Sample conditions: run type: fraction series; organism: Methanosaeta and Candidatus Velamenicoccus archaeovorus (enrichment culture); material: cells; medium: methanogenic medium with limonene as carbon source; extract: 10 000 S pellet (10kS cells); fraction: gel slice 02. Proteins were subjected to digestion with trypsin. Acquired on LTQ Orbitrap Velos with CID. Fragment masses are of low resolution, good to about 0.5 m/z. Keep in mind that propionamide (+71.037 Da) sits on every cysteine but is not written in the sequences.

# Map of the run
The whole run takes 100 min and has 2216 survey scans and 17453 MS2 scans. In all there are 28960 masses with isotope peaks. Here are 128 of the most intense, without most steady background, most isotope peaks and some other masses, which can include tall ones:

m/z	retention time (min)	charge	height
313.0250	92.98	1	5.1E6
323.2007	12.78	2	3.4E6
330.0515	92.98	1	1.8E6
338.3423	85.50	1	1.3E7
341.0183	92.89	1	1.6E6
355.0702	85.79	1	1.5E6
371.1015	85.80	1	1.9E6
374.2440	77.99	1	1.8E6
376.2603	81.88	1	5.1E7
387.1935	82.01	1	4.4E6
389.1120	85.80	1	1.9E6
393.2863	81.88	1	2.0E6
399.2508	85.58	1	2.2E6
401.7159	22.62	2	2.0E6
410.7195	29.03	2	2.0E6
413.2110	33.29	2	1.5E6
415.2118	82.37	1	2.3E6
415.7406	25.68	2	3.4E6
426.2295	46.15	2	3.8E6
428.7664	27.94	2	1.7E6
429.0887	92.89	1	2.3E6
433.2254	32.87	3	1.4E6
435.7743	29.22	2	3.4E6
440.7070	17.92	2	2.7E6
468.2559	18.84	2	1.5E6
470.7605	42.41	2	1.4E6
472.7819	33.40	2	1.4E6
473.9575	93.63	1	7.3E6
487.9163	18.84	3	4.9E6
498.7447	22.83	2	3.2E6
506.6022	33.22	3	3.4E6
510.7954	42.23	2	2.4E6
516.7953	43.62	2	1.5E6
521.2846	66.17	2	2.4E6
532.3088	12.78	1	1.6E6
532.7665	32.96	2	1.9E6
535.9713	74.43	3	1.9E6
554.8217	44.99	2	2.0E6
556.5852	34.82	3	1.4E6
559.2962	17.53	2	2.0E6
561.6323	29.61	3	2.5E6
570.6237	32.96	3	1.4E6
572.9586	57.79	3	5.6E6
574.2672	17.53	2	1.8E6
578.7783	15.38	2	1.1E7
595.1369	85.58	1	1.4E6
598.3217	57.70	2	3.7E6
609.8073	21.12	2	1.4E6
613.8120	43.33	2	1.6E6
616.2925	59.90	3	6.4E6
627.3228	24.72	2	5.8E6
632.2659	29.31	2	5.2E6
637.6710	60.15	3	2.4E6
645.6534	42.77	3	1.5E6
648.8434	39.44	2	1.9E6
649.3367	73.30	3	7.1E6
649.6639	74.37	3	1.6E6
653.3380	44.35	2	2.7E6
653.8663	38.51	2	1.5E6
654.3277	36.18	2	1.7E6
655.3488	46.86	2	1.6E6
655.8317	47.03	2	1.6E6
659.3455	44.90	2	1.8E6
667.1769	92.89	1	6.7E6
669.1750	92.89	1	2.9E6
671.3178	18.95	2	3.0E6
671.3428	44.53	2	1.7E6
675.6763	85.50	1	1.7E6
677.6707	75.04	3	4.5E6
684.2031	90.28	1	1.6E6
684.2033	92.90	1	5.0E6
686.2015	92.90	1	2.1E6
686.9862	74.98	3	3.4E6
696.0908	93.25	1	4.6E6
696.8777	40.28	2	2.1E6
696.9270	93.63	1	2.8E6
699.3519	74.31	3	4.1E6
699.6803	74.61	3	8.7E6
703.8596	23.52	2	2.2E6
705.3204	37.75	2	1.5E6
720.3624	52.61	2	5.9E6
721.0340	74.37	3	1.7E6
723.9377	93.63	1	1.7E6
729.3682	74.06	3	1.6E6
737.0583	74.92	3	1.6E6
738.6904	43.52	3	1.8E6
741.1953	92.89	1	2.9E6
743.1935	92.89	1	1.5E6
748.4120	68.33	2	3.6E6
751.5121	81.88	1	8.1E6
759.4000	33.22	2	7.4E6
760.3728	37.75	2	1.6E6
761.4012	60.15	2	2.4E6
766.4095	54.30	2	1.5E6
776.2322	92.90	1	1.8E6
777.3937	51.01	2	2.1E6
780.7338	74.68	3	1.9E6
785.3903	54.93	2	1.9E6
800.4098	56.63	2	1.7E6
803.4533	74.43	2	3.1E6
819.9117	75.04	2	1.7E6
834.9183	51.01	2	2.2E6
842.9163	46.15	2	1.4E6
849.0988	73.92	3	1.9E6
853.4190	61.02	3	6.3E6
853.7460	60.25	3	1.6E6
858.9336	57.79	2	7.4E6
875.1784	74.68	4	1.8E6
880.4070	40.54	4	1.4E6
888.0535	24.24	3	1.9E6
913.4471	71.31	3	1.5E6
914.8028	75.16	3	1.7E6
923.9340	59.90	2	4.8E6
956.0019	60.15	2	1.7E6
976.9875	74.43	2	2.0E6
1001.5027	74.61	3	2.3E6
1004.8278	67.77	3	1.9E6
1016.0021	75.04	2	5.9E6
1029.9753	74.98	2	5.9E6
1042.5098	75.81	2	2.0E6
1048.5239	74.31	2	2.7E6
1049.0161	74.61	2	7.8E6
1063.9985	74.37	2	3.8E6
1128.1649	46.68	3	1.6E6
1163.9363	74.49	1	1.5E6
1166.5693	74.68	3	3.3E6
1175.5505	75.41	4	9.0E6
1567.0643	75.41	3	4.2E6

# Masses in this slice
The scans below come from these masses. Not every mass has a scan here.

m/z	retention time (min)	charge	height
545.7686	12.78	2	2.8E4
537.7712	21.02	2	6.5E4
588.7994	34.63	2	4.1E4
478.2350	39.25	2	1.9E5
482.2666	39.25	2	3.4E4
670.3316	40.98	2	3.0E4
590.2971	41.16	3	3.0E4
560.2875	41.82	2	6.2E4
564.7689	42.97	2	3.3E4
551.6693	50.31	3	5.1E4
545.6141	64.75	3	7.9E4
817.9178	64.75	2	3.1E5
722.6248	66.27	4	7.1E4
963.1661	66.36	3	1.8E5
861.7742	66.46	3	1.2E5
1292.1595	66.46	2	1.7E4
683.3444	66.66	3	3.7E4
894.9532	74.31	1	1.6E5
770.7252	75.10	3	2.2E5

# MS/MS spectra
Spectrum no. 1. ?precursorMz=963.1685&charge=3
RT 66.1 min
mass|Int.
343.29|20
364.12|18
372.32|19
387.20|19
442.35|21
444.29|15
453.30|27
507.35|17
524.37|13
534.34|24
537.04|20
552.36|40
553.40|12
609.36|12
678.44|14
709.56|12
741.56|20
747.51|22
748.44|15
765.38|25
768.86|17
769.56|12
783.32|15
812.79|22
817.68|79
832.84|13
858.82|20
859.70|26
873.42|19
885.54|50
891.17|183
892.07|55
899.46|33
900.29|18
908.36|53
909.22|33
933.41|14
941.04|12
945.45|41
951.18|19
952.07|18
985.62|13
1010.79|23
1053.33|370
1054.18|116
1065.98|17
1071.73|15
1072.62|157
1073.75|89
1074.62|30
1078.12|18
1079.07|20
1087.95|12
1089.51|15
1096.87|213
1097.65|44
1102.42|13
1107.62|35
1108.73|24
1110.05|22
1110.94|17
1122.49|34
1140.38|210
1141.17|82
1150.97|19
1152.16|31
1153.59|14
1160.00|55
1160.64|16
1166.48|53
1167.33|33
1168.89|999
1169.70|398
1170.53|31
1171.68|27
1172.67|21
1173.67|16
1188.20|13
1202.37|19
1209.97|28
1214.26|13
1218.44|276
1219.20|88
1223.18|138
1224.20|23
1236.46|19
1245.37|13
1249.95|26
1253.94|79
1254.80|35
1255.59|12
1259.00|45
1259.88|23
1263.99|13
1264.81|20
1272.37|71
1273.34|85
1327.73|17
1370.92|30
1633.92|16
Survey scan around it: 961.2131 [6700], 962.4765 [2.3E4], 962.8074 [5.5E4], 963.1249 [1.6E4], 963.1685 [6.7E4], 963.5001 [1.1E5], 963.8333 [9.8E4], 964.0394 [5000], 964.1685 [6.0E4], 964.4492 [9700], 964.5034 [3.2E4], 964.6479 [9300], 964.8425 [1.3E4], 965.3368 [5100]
Call: FSFAVGSSPQVFPHEVVPSFGAQIPQK (strong)
Peak labels: 1168.89 -> y22++; 1053.33 -> y19++; 1218.44 -> y23++; 1096.87 -> y20++; 1140.38 -> y21++; 891.17 -> y16++; 1072.62 -> y10+; 1073.75 -> y10+ isotope; 817.68 -> y15++; 1253.94 -> y24++; 552.36 -> b5+; 1107.62 -> b11+; 899.46 -> b17-H2O++; 1370.92 -> y26++; 453.30 -> b4+; 765.38 -> b8-H2O+; 1108.73 -> b11+ isotope; 534.34 -> b5-H2O+; 537.04 -> y10++; 741.56 -> y7+; 553.40 -> b5+ isotope

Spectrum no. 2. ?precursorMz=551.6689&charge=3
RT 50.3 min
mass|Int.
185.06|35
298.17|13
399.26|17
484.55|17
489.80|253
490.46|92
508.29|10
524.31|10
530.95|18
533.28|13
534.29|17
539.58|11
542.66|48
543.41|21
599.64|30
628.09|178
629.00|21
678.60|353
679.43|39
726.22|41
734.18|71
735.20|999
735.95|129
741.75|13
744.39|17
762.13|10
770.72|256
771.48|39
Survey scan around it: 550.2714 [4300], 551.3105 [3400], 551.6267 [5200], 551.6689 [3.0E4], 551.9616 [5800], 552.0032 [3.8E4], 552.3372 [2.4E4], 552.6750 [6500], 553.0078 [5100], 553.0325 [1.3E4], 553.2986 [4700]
Call: IAITGIGIVAPSGIDKK (strong)
Peak labels: 735.20 -> y15++; 678.60 -> y14++; 770.72 -> y16++; 628.09 -> y13++; 490.46 -> y15+++; 542.66 -> y11++; 185.06 -> b2+; 599.64 -> y12++

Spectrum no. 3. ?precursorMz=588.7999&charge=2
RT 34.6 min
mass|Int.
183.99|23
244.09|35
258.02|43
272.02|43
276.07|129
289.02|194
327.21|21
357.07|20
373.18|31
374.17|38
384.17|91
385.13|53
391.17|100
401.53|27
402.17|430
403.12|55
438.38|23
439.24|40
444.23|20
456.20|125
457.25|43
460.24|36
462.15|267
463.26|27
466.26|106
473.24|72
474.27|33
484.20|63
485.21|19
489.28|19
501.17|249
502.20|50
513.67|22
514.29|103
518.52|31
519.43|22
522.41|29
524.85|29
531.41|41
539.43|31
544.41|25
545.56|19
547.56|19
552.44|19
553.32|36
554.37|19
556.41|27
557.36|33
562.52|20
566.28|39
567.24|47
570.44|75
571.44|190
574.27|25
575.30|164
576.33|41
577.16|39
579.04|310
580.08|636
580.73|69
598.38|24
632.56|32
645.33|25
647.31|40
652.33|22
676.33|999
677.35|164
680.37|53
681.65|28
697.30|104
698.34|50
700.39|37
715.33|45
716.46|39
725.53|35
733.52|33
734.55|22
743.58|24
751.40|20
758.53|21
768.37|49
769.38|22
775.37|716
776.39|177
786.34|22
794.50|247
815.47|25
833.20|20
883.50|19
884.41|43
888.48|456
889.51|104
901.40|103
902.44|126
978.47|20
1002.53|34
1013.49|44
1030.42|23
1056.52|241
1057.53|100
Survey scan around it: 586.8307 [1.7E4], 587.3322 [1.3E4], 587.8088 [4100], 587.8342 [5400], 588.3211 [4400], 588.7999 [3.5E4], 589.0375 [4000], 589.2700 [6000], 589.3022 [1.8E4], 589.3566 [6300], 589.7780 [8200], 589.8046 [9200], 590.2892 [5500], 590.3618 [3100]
Call: CNLVTIADEK (very strong)
Peak labels: 676.33 -> y6+; 775.37 -> y7+; 580.08 -> p-H2O++; 888.48 -> y8+; 402.17 -> b3+; 462.15 -> y4+; 501.17 -> b4+; 289.02 -> b2+; 776.39 -> y7+ isotope; 677.35 -> y6+ isotope; 575.30 -> y5+; 276.07 -> y2+; 697.30 -> b6-H2O+; 889.51 -> y8+ isotope; 901.40 -> b8+; 391.17 -> y3+; 384.17 -> b3-H2O+; 473.24 -> a4+; 484.20 -> b4-NH3+; 403.12 -> b3+ isotope; 502.20 -> b4+ isotope; 768.37 -> b7-H2O+; 715.33 -> b6+; 1013.49 -> b9-NH3+; 272.02 -> b2-NH3+; 884.41 -> b8-NH3+; 576.33 -> y5+ isotope; 1002.53 -> y9+; 373.18 -> y3-H2O+; 463.26 -> y4+ isotope; 574.27 -> a5+; 1030.42 -> b9+; 786.34 -> b7+; 485.21 -> b4-NH3+ isotope

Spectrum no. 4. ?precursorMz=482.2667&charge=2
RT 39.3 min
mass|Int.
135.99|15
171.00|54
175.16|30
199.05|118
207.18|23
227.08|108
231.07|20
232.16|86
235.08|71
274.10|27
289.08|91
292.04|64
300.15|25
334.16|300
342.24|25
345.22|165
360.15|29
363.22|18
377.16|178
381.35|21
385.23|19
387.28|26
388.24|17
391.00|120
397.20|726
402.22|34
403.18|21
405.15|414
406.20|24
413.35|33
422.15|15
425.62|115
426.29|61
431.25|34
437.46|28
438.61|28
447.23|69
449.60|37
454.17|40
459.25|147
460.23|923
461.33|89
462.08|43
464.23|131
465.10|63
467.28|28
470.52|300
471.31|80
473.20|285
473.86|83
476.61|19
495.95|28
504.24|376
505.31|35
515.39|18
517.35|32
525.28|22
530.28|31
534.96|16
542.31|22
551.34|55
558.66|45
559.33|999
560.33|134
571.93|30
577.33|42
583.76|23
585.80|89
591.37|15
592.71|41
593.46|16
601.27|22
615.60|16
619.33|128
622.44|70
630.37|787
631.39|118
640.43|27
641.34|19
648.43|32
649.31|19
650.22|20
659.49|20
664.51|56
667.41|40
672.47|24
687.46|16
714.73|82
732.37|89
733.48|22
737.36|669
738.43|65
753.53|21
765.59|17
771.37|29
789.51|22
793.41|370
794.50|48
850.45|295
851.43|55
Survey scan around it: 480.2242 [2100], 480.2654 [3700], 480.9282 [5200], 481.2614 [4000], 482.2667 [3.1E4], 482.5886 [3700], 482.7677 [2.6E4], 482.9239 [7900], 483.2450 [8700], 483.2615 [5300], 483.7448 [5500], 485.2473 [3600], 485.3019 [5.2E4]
Call: LGYAVDLGR (very strong)
Peak labels: 559.33 -> y5+; 460.23 -> y4+; 630.37 -> y6+; 397.20 -> y7++; 405.15 -> b4+; 504.24 -> b5+; 793.41 -> y7+; 334.16 -> b3+; 850.45 -> y8+; 473.20 -> p-H2O++; 345.22 -> y3+; 560.33 -> y5+ isotope; 619.33 -> b6+; 631.39 -> y6+ isotope; 425.62 -> y8++; 461.33 -> y4+ isotope; 732.37 -> b7+; 232.16 -> y2+; 851.43 -> y8+ isotope; 794.50 -> y7+ isotope; 505.31 -> b5+ isotope; 175.16 -> y1+; 771.37 -> b8-H2O+; 387.28 -> b4-H2O+; 406.20 -> b4+ isotope; 789.51 -> b8+; 542.31 -> y5-NH3+; 733.48 -> b7+ isotope; 601.27 -> b6-H2O+

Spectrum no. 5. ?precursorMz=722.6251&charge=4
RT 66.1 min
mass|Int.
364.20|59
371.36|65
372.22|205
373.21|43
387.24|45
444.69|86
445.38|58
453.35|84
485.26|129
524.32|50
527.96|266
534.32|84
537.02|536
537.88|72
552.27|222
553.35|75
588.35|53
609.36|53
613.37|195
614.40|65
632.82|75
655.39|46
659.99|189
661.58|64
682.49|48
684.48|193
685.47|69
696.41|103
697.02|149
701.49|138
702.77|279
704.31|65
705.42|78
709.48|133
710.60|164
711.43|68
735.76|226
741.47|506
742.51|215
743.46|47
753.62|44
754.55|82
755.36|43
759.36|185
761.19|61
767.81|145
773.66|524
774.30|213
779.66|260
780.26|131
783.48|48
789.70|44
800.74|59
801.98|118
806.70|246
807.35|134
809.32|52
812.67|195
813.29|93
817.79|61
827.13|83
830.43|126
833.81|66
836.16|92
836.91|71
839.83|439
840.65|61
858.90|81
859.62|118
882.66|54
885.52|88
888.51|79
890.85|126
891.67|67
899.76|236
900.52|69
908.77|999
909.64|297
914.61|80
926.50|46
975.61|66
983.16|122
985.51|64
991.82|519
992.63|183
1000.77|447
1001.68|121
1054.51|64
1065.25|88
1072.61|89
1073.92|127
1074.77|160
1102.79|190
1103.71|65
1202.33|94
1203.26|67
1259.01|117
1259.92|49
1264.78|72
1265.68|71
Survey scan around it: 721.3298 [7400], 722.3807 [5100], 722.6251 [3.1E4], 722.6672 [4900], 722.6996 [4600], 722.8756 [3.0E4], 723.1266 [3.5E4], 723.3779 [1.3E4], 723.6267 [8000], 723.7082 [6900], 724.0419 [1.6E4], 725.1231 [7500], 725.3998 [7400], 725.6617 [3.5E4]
The same neutral mass as scan 1, in a different charge state and at about the same time. Shared peaks include scan 1's b4+, b5+, y7+, y10+, y10++ and y16++.
Call: FSFAVGSSPQVFPHEVVPSFGAQIPQK (very strong)
Peak labels: 908.77 -> b17++; 537.02 -> y10++; 741.47 -> y7+; 1000.77 -> b19++; 552.27 -> b5+; 742.51 -> y7+ isotope; 372.22 -> y3+; 613.37 -> y5+; 684.48 -> y6+; 1102.79 -> b21++; 485.26 -> y4+; 890.85 -> y16++; 696.41 -> b7+; 1202.33 -> b23++; 1072.61 -> y10+; 534.32 -> b5-H2O+; 453.35 -> b4+; 858.90 -> b16++; 888.51 -> y8+; 553.35 -> b5+ isotope; 685.47 -> y6+ isotope; 975.61 -> y9+; 614.40 -> y5+ isotope; 364.20 -> b3-H2O+; 609.36 -> b6+; 524.32 -> a5+; 783.48 -> b8+; 373.21 -> y3+ isotope

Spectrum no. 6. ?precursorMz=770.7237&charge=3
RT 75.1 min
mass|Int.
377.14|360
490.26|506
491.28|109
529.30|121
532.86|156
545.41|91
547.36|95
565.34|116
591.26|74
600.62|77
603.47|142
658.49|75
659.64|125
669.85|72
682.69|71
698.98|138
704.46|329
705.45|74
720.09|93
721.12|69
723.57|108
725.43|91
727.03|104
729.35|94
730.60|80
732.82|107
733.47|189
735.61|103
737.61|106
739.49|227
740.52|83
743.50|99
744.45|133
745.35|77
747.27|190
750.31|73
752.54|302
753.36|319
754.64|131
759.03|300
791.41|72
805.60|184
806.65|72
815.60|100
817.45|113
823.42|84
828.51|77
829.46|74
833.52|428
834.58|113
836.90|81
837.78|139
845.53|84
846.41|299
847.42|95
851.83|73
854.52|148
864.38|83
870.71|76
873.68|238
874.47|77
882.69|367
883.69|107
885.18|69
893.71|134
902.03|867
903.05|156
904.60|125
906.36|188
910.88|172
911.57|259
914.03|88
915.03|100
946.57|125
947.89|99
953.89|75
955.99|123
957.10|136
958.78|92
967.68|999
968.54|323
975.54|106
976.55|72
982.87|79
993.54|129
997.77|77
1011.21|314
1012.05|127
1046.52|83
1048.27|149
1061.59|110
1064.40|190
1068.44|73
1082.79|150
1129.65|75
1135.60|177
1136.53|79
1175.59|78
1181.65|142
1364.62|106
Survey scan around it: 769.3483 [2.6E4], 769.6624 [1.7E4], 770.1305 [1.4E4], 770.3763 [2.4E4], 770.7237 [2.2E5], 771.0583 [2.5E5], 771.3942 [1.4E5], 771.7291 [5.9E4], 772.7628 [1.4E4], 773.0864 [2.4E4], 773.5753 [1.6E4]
Call: FAQTVAEVFAANDIETILSDR (very strong)
Peak labels: 967.68 -> b18++; 902.03 -> b17-H2O++; 490.26 -> y4+; 833.52 -> y7+; 882.69 -> y16++; 377.14 -> y3+; 704.46 -> y6+; 1011.21 -> b19++; 846.41 -> b8+; 739.49 -> b14++; 1064.40 -> b10+; 747.27 -> b7+; 1135.60 -> b11+; 910.88 -> b17++; 532.86 -> b10++; 854.52 -> b16++; 603.47 -> y5+; 993.54 -> b9+; 659.64 -> y12++; 946.57 -> y8+; 529.30 -> b5-H2O+; 834.58 -> y7+ isotope; 1061.59 -> y9+; 491.28 -> y4+ isotope; 732.82 -> y13++; 975.54 -> b9-H2O+; 1364.62 -> b13+; 547.36 -> b5+; 847.42 -> b8+ isotope; 729.35 -> b7-H2O+; 1046.52 -> y19++ or b10-H2O+; 1136.53 -> b11+ isotope; 1175.59 -> y10+; 828.51 -> b8-H2O+; 705.45 -> y6+ isotope; 1068.44 -> b20++

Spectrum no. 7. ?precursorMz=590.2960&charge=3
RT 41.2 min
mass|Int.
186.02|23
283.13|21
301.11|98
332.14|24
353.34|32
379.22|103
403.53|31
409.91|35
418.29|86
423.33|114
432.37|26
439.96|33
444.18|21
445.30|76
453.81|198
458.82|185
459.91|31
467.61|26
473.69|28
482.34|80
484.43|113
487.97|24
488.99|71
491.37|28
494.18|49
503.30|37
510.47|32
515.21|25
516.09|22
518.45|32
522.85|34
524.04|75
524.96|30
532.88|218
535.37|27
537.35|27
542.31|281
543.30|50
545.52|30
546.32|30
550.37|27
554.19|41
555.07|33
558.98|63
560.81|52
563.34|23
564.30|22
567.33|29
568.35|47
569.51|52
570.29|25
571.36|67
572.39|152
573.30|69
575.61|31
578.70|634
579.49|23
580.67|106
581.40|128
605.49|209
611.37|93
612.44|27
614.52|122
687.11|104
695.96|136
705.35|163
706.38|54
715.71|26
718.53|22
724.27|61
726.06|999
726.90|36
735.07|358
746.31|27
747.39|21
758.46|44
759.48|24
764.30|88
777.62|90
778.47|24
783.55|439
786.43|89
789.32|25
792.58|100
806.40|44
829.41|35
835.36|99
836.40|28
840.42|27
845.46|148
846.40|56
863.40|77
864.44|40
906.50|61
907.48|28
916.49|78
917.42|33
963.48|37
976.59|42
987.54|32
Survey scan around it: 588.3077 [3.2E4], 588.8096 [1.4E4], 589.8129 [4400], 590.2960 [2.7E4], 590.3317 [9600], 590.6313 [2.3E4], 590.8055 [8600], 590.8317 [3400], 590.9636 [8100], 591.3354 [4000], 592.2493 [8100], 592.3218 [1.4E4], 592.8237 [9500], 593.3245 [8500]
Call: ANDPRPIAAGTYYGFR (very strong)
Peak labels: 726.06 -> y13-H2O++; 783.55 -> y14-H2O++; 735.07 -> y13++; 542.31 -> y4+; 532.88 -> b11++; 605.49 -> b12-H2O++; 453.81 -> b9++; 458.82 -> y8-H2O++; 705.35 -> y5+; 845.46 -> y7-H2O+; 695.96 -> b13++; 614.52 -> b12++; 379.22 -> y3+; 792.58 -> y14++; 835.36 -> b8+; 301.11 -> b3+; 764.30 -> b7+; 418.29 -> b8++; 482.34 -> b10++; 863.40 -> y7+; 906.50 -> b9+; 706.38 -> y5+ isotope; 543.30 -> y4+ isotope; 806.40 -> y6+; 554.19 -> b5+; 864.44 -> y7+ isotope; 963.48 -> b10+; 836.40 -> b8+ isotope; 907.48 -> b9+ isotope; 186.02 -> b2+; 283.13 -> b3-H2O+

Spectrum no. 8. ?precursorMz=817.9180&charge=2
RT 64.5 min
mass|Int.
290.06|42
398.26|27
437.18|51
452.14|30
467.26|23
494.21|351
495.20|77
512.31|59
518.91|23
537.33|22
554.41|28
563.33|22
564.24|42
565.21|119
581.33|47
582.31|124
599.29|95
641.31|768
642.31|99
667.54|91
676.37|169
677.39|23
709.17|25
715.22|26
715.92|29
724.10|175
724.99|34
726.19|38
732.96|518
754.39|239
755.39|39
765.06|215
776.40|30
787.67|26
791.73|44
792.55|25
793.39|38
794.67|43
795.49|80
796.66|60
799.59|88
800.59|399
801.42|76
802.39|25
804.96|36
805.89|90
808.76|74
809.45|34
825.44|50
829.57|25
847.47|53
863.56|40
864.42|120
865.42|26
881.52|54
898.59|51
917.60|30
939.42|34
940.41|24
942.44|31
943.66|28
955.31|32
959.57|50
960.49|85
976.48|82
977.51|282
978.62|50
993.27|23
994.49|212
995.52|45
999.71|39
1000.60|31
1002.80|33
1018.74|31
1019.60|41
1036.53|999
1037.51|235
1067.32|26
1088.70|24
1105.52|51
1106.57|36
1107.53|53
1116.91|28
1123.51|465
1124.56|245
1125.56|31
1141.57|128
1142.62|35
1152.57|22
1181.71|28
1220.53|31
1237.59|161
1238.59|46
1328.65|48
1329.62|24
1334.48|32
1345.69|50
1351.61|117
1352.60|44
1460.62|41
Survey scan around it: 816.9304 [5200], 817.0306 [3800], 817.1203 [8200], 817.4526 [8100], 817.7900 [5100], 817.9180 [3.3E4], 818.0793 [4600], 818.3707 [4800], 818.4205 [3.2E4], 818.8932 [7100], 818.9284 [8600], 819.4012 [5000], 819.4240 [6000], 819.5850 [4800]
Call: GILNNSPNAIFGFDR (very strong)
Peak labels: 1036.53 -> y9+; 641.31 -> y5+; 732.96 -> y13++; 1123.51 -> y10+; 494.21 -> y4+; 977.51 -> b10-NH3+; 754.39 -> y6+; 1037.51 -> y9+ isotope; 994.49 -> b10+; 676.37 -> y12++; 1237.59 -> y11+; 1141.57 -> b11+; 582.31 -> b6-NH3+; 864.42 -> b9-NH3+; 1351.61 -> y12+; 642.31 -> y5+ isotope; 599.29 -> b6+; 667.54 -> y12-H2O++; 976.48 -> b10-H2O+; 512.31 -> b5+; 881.52 -> b9+; 1105.52 -> y10-H2O+; 437.18 -> y3+; 978.62 -> b10-NH3+ isotope; 1345.69 -> b13+; 825.44 -> y7+; 1328.65 -> b13-NH3+; 581.33 -> b6-H2O+; 1238.59 -> y11+ isotope; 995.52 -> b10+ isotope; 1352.60 -> y12+ isotope; 290.06 -> y2+; 1460.62 -> b14+; 755.39 -> y6+ isotope; 793.39 -> b8-NH3+; 1142.62 -> b11+ isotope; 939.42 -> y8+; 1220.53 -> y11-NH3+; 398.26 -> b4+; 865.42 -> b9-NH3+ isotope; 940.41 -> y8+ isotope; 1329.62 -> b13-NH3+ isotope

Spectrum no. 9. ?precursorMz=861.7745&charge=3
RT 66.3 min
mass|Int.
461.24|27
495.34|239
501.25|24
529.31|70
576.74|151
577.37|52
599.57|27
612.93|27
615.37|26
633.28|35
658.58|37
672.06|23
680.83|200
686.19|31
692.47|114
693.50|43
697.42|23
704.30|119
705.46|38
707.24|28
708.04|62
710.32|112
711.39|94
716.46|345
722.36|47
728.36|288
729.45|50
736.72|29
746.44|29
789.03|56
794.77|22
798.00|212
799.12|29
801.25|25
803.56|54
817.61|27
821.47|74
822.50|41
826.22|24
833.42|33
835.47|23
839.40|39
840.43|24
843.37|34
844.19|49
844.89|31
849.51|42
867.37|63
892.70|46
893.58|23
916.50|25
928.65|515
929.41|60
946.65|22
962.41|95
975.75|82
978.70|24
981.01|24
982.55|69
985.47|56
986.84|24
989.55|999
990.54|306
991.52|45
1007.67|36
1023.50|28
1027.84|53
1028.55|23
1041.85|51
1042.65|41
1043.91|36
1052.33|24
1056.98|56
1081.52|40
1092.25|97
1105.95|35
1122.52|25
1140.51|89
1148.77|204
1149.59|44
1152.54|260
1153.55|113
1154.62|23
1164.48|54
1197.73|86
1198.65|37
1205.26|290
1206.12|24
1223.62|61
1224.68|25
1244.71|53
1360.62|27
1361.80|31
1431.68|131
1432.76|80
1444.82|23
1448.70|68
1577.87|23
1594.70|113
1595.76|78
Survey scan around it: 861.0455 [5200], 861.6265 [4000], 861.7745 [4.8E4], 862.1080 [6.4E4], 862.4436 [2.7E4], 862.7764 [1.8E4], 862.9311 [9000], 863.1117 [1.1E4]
Call: AGATTVNIPDTVGYAYPAEYGALIR (very strong)
Peak labels: 989.55 -> y9+; 928.65 -> y17++; 716.46 -> b15++; 990.54 -> y9+ isotope; 1205.26 -> b24++; 728.36 -> b8+; 1152.54 -> y10+; 495.34 -> y9++; 798.00 -> b16++; 1148.77 -> b23++; 680.83 -> b14++; 576.74 -> y10++; 1431.68 -> b15+; 692.47 -> y6+; 1594.70 -> b16+; 1153.55 -> y10+ isotope; 710.32 -> b8-H2O+; 1092.25 -> b22++; 1140.51 -> b12+; 1197.73 -> b13+; 1432.76 -> b15+ isotope; 1595.76 -> b16+ isotope; 821.47 -> y7+; 529.31 -> y5+; 1223.62 -> y11+; 729.45 -> b8+ isotope; 722.36 -> y13++; 693.50 -> y6+ isotope; 1198.65 -> b13+ isotope; 1023.50 -> b11-H2O+; 1360.62 -> b14+; 615.37 -> b7+; 1122.52 -> b12-H2O+; 1224.68 -> y11+ isotope; 501.25 -> b6+

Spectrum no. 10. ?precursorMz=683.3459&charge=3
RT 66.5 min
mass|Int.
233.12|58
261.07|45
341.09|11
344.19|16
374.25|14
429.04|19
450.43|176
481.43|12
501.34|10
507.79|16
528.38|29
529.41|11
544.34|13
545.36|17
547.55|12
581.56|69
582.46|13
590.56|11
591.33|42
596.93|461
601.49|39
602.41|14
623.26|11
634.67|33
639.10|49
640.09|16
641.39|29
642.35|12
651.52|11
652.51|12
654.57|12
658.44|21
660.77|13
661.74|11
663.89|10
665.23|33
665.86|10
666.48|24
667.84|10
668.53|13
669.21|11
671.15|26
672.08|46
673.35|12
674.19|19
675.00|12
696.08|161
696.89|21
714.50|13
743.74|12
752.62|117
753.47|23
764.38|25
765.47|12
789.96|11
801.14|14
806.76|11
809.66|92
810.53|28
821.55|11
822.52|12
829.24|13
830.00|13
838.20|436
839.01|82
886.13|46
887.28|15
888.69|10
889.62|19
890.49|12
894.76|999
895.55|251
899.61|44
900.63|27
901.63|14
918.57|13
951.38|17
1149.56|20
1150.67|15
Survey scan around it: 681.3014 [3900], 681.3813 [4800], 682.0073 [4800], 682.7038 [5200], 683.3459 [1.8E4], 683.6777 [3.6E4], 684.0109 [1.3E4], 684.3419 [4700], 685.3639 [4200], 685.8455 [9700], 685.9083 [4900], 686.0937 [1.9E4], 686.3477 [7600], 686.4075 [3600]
Call: FILGNLNDFDPDADRLGR (very strong)
Peak labels: 894.76 -> y16++; 596.93 -> y16+++; 838.20 -> y15++; 450.43 -> y8++; 696.08 -> y12++; 752.62 -> y13++; 809.66 -> y14++; 581.56 -> y10++; 233.12 -> a2+; 639.10 -> y11++; 261.07 -> b2+; 899.61 -> y8+; 634.67 -> y17+++; 641.39 -> b6-NH3+; 528.38 -> b5-NH3+; 900.63 -> y8+ isotope; 658.44 -> b6+; 1149.56 -> b10+; 1150.67 -> b10+ isotope; 642.35 -> b6-NH3+ isotope; 529.41 -> b5-NH3+ isotope

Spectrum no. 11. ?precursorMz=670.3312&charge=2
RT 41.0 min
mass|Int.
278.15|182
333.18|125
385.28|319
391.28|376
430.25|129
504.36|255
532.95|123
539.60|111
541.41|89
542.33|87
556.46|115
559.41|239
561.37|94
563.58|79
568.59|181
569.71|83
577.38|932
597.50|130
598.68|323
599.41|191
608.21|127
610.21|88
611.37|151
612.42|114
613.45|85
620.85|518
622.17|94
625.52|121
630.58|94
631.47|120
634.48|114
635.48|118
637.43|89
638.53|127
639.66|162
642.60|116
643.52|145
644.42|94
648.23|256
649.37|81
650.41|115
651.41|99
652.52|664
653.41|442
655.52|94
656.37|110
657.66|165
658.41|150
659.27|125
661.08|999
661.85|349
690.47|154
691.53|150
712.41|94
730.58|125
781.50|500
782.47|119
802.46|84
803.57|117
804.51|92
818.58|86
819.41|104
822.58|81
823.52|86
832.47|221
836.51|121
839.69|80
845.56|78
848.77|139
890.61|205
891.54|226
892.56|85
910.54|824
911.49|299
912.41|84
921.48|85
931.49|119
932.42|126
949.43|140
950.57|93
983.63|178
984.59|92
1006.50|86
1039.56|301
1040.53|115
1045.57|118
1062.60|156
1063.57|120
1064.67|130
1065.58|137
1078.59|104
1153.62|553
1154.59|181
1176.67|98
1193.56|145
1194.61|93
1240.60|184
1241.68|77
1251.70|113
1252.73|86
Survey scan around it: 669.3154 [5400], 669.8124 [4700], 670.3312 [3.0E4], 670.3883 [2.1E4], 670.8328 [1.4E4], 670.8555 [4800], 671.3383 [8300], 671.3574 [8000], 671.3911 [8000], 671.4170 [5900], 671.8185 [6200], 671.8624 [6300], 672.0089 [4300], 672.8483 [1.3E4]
Call: VSNEENYLLMK (very strong)
Peak labels: 661.08 -> p-H2O++; 577.38 -> y9++; 910.54 -> y7+; 1153.62 -> y9+; 620.85 -> y10++; 781.50 -> y6+; 391.28 -> y3+; 1039.56 -> y8+; 911.49 -> y7+ isotope; 504.36 -> y4+; 1240.60 -> y10+; 278.15 -> y2+; 1154.59 -> y9+ isotope; 1062.60 -> b9+; 1193.56 -> b10+; 949.43 -> b8+; 430.25 -> b4+; 932.42 -> b8-NH3+; 1063.57 -> b9+ isotope; 782.47 -> y6+ isotope; 931.49 -> b8-H2O+; 1045.57 -> b9-NH3+; 650.41 -> y5-NH3+; 1040.53 -> y8+ isotope; 1194.61 -> b10+ isotope; 950.57 -> b8+ isotope; 1241.68 -> y10+ isotope

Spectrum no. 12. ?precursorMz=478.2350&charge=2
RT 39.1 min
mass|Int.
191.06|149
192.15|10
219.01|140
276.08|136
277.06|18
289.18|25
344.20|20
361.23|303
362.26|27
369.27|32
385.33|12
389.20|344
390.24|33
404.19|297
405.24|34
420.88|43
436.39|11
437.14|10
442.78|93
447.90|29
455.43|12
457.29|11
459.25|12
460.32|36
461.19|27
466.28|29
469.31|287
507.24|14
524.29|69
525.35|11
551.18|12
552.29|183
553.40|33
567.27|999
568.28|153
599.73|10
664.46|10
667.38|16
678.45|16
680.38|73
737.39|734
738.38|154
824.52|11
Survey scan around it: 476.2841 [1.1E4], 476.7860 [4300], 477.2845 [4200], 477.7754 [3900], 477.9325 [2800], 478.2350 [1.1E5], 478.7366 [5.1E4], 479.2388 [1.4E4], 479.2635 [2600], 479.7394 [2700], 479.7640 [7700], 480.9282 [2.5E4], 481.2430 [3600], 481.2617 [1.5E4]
Call: AFGKDFDR (moderate)
Peak labels: 737.39 -> y6+; 404.19 -> b4+; 469.31 -> p-H2O++; 552.29 -> y4+; 738.38 -> y6+ isotope; 191.06 -> a2+; 219.01 -> b2+; 276.08 -> b3+; 442.78 -> y7++; 680.38 -> y5+; 405.24 -> b4+ isotope; 553.40 -> y4+ isotope; 369.27 -> y6++

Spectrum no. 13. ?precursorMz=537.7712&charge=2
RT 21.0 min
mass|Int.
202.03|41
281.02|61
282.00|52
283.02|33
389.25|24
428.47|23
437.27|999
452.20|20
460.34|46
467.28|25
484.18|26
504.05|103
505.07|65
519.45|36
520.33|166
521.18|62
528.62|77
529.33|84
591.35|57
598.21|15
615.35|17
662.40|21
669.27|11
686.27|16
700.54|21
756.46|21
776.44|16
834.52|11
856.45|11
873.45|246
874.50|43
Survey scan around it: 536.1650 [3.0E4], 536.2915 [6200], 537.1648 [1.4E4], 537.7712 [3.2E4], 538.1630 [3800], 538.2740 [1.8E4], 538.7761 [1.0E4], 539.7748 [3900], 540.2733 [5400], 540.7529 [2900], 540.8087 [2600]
Call: SNPNAMATIR (very strong)
Peak labels: 437.27 -> y8++; 873.45 -> y8+; 281.02 -> b3-H2O+; 591.35 -> y5+; 460.34 -> y4+; 874.50 -> y8+ isotope; 202.03 -> b2+; 484.18 -> b5+; 467.28 -> b5-NH3+; 389.25 -> y3+; 662.40 -> y6+; 615.35 -> b6+; 686.27 -> b7+; 776.44 -> y7+; 598.21 -> b6-NH3+; 669.27 -> b7-NH3+; 856.45 -> y8-NH3+

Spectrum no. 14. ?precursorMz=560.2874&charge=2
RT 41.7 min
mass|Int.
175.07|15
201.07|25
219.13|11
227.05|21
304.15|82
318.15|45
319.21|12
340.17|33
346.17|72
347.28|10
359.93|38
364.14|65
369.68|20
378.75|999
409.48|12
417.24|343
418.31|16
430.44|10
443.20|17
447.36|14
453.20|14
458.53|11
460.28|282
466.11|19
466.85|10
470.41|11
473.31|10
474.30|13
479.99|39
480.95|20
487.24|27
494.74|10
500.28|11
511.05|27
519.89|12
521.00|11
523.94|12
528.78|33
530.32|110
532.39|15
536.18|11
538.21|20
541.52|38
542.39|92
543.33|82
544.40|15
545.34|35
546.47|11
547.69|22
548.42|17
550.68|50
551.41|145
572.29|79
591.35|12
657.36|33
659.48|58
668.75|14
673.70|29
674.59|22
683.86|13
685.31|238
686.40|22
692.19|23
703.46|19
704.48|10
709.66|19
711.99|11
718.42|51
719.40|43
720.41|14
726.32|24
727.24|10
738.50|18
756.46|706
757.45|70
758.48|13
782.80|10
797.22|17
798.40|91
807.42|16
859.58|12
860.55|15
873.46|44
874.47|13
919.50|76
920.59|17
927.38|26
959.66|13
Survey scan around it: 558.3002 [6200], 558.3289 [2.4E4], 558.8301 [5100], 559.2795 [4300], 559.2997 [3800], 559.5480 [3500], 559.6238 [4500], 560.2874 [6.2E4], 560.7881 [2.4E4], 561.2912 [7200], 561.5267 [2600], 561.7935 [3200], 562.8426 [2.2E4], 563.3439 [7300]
Call: EAYPEILER (very strong)
Peak labels: 378.75 -> y6++; 756.46 -> y6+; 417.24 -> y3+; 460.28 -> y7++; 685.31 -> b6-H2O+; 551.41 -> p-H2O++; 530.32 -> y4+; 798.40 -> b7-H2O+; 304.15 -> y2+; 572.29 -> b5-H2O+; 919.50 -> y7+; 346.17 -> b3-H2O+; 757.45 -> y6+ isotope; 364.14 -> b3+; 659.48 -> y5+; 927.38 -> b8-H2O+; 201.07 -> b2+; 686.40 -> b6-H2O+ isotope; 920.59 -> y7+ isotope; 418.31 -> y3+ isotope

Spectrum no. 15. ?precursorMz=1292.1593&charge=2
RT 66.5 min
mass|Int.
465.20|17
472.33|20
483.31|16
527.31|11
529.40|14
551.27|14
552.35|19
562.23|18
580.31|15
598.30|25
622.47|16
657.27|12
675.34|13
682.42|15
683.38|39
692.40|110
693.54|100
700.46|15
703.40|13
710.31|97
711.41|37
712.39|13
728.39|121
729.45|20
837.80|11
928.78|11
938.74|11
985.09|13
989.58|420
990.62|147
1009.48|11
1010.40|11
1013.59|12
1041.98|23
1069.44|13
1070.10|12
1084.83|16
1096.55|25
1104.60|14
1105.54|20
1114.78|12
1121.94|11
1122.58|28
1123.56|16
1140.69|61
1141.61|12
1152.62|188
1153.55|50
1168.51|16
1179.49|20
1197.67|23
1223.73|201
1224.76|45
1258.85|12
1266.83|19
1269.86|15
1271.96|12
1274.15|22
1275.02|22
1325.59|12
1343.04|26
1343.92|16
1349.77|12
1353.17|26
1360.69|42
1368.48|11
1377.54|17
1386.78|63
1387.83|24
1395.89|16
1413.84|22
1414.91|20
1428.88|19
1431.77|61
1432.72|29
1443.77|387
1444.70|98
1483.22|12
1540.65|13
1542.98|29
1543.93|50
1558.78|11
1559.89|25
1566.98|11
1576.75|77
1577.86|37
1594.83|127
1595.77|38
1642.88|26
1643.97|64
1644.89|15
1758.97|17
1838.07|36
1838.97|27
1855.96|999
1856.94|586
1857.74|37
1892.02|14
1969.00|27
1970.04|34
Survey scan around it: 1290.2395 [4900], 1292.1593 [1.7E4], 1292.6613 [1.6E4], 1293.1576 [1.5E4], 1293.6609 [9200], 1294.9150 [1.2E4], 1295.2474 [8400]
The same neutral mass as scan 9, at another charge and at about the same time. Shared peaks include that scan's b13+, b14+, b15+, b16+, y6+, y9+, y10+ and y11+.
Call: AGATTVNIPDTVGYAYPAEYGALIR (very strong)
Peak labels: 1855.96 -> y17+; 1856.94 -> y17+ isotope; 989.58 -> y9+; 1443.77 -> y13+; 1223.73 -> y11+; 1152.62 -> y10+; 990.62 -> y9+ isotope; 1594.83 -> b16+; 728.39 -> b8+; 692.40 -> y6+; 1444.70 -> y13+ isotope; 710.31 -> b8-H2O+; 1576.75 -> b16-H2O+; 1643.97 -> y15+; 1386.78 -> y12+; 1431.77 -> b15+; 1140.69 -> b12+; 1153.55 -> y10+ isotope; 1224.76 -> y11+ isotope; 1360.69 -> b14+; 1595.77 -> b16+ isotope; 1838.07 -> y17-H2O+; 1970.04 -> y18+ isotope; 1542.98 -> y14+; 1432.72 -> b15+ isotope; 1122.58 -> b12-H2O+; 1969.00 -> y18+; 598.30 -> b7-NH3+; 1387.83 -> y12+ isotope; 1041.98 -> y19++; 1197.67 -> b13+; 1413.84 -> b15-H2O+; 472.33 -> y4+; 729.45 -> b8+ isotope; 1414.91 -> b15-H2O+ isotope; 1644.89 -> y15+ isotope; 1141.61 -> b12+ isotope

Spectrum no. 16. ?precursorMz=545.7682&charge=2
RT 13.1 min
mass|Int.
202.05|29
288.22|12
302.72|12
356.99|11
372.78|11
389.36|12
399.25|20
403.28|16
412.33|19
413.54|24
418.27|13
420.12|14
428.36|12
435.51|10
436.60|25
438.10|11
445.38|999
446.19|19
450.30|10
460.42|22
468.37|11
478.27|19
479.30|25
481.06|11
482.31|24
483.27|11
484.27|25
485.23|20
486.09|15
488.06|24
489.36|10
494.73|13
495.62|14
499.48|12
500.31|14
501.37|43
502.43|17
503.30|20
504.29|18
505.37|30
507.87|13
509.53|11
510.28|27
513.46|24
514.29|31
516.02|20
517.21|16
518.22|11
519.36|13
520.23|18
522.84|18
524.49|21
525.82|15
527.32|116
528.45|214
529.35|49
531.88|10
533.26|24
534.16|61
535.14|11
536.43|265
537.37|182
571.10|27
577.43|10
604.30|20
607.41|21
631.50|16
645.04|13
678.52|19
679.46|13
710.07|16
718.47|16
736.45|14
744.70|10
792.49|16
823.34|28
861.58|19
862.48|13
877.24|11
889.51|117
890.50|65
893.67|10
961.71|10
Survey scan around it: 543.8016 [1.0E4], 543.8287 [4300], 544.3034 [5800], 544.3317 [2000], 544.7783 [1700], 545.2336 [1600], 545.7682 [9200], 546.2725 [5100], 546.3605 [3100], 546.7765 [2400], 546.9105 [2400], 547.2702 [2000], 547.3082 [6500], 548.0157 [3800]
Compared with scan 13, this peptide measures about 15.99 Da heavier. Shared peaks include scan 13's b2+, b5+ and y4+. Shifted by that mass, divided by the ion's charge: scan 13's y5+ to 607.41, y8+ to 889.51, y8++ to 445.38.
Call: SNPNAM(ox)ATIR (very strong)
Peak labels: 445.38 -> y8++; 536.43 -> p-H2O++; 889.51 -> y8+; 890.50 -> y8+ isotope; 202.05 -> b2+; 484.27 -> b5+; 460.42 -> y4+; 607.41 -> y5+

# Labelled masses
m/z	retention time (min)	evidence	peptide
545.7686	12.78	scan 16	SNPNAM(ox)ATIR
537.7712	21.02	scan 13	SNPNAMATIR
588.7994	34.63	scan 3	CNLVTIADEK
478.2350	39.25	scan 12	AFGKDFDR (uncertain)
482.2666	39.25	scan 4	LGYAVDLGR
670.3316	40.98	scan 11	VSNEENYLLMK
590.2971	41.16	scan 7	ANDPRPIAAGTYYGFR
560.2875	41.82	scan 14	EAYPEILER
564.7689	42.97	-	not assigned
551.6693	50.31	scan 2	IAITGIGIVAPSGIDKK
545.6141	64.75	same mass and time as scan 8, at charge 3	GILNNSPNAIFGFDR
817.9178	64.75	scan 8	GILNNSPNAIFGFDR
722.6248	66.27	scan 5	FSFAVGSSPQVFPHEVVPSFGAQIPQK
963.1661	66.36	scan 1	FSFAVGSSPQVFPHEVVPSFGAQIPQK
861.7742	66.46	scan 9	AGATTVNIPDTVGYAYPAEYGALIR
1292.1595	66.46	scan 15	AGATTVNIPDTVGYAYPAEYGALIR
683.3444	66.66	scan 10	FILGNLNDFDPDADRLGR
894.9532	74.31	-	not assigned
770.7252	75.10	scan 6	FAQTVAEVFAANDIETILSDR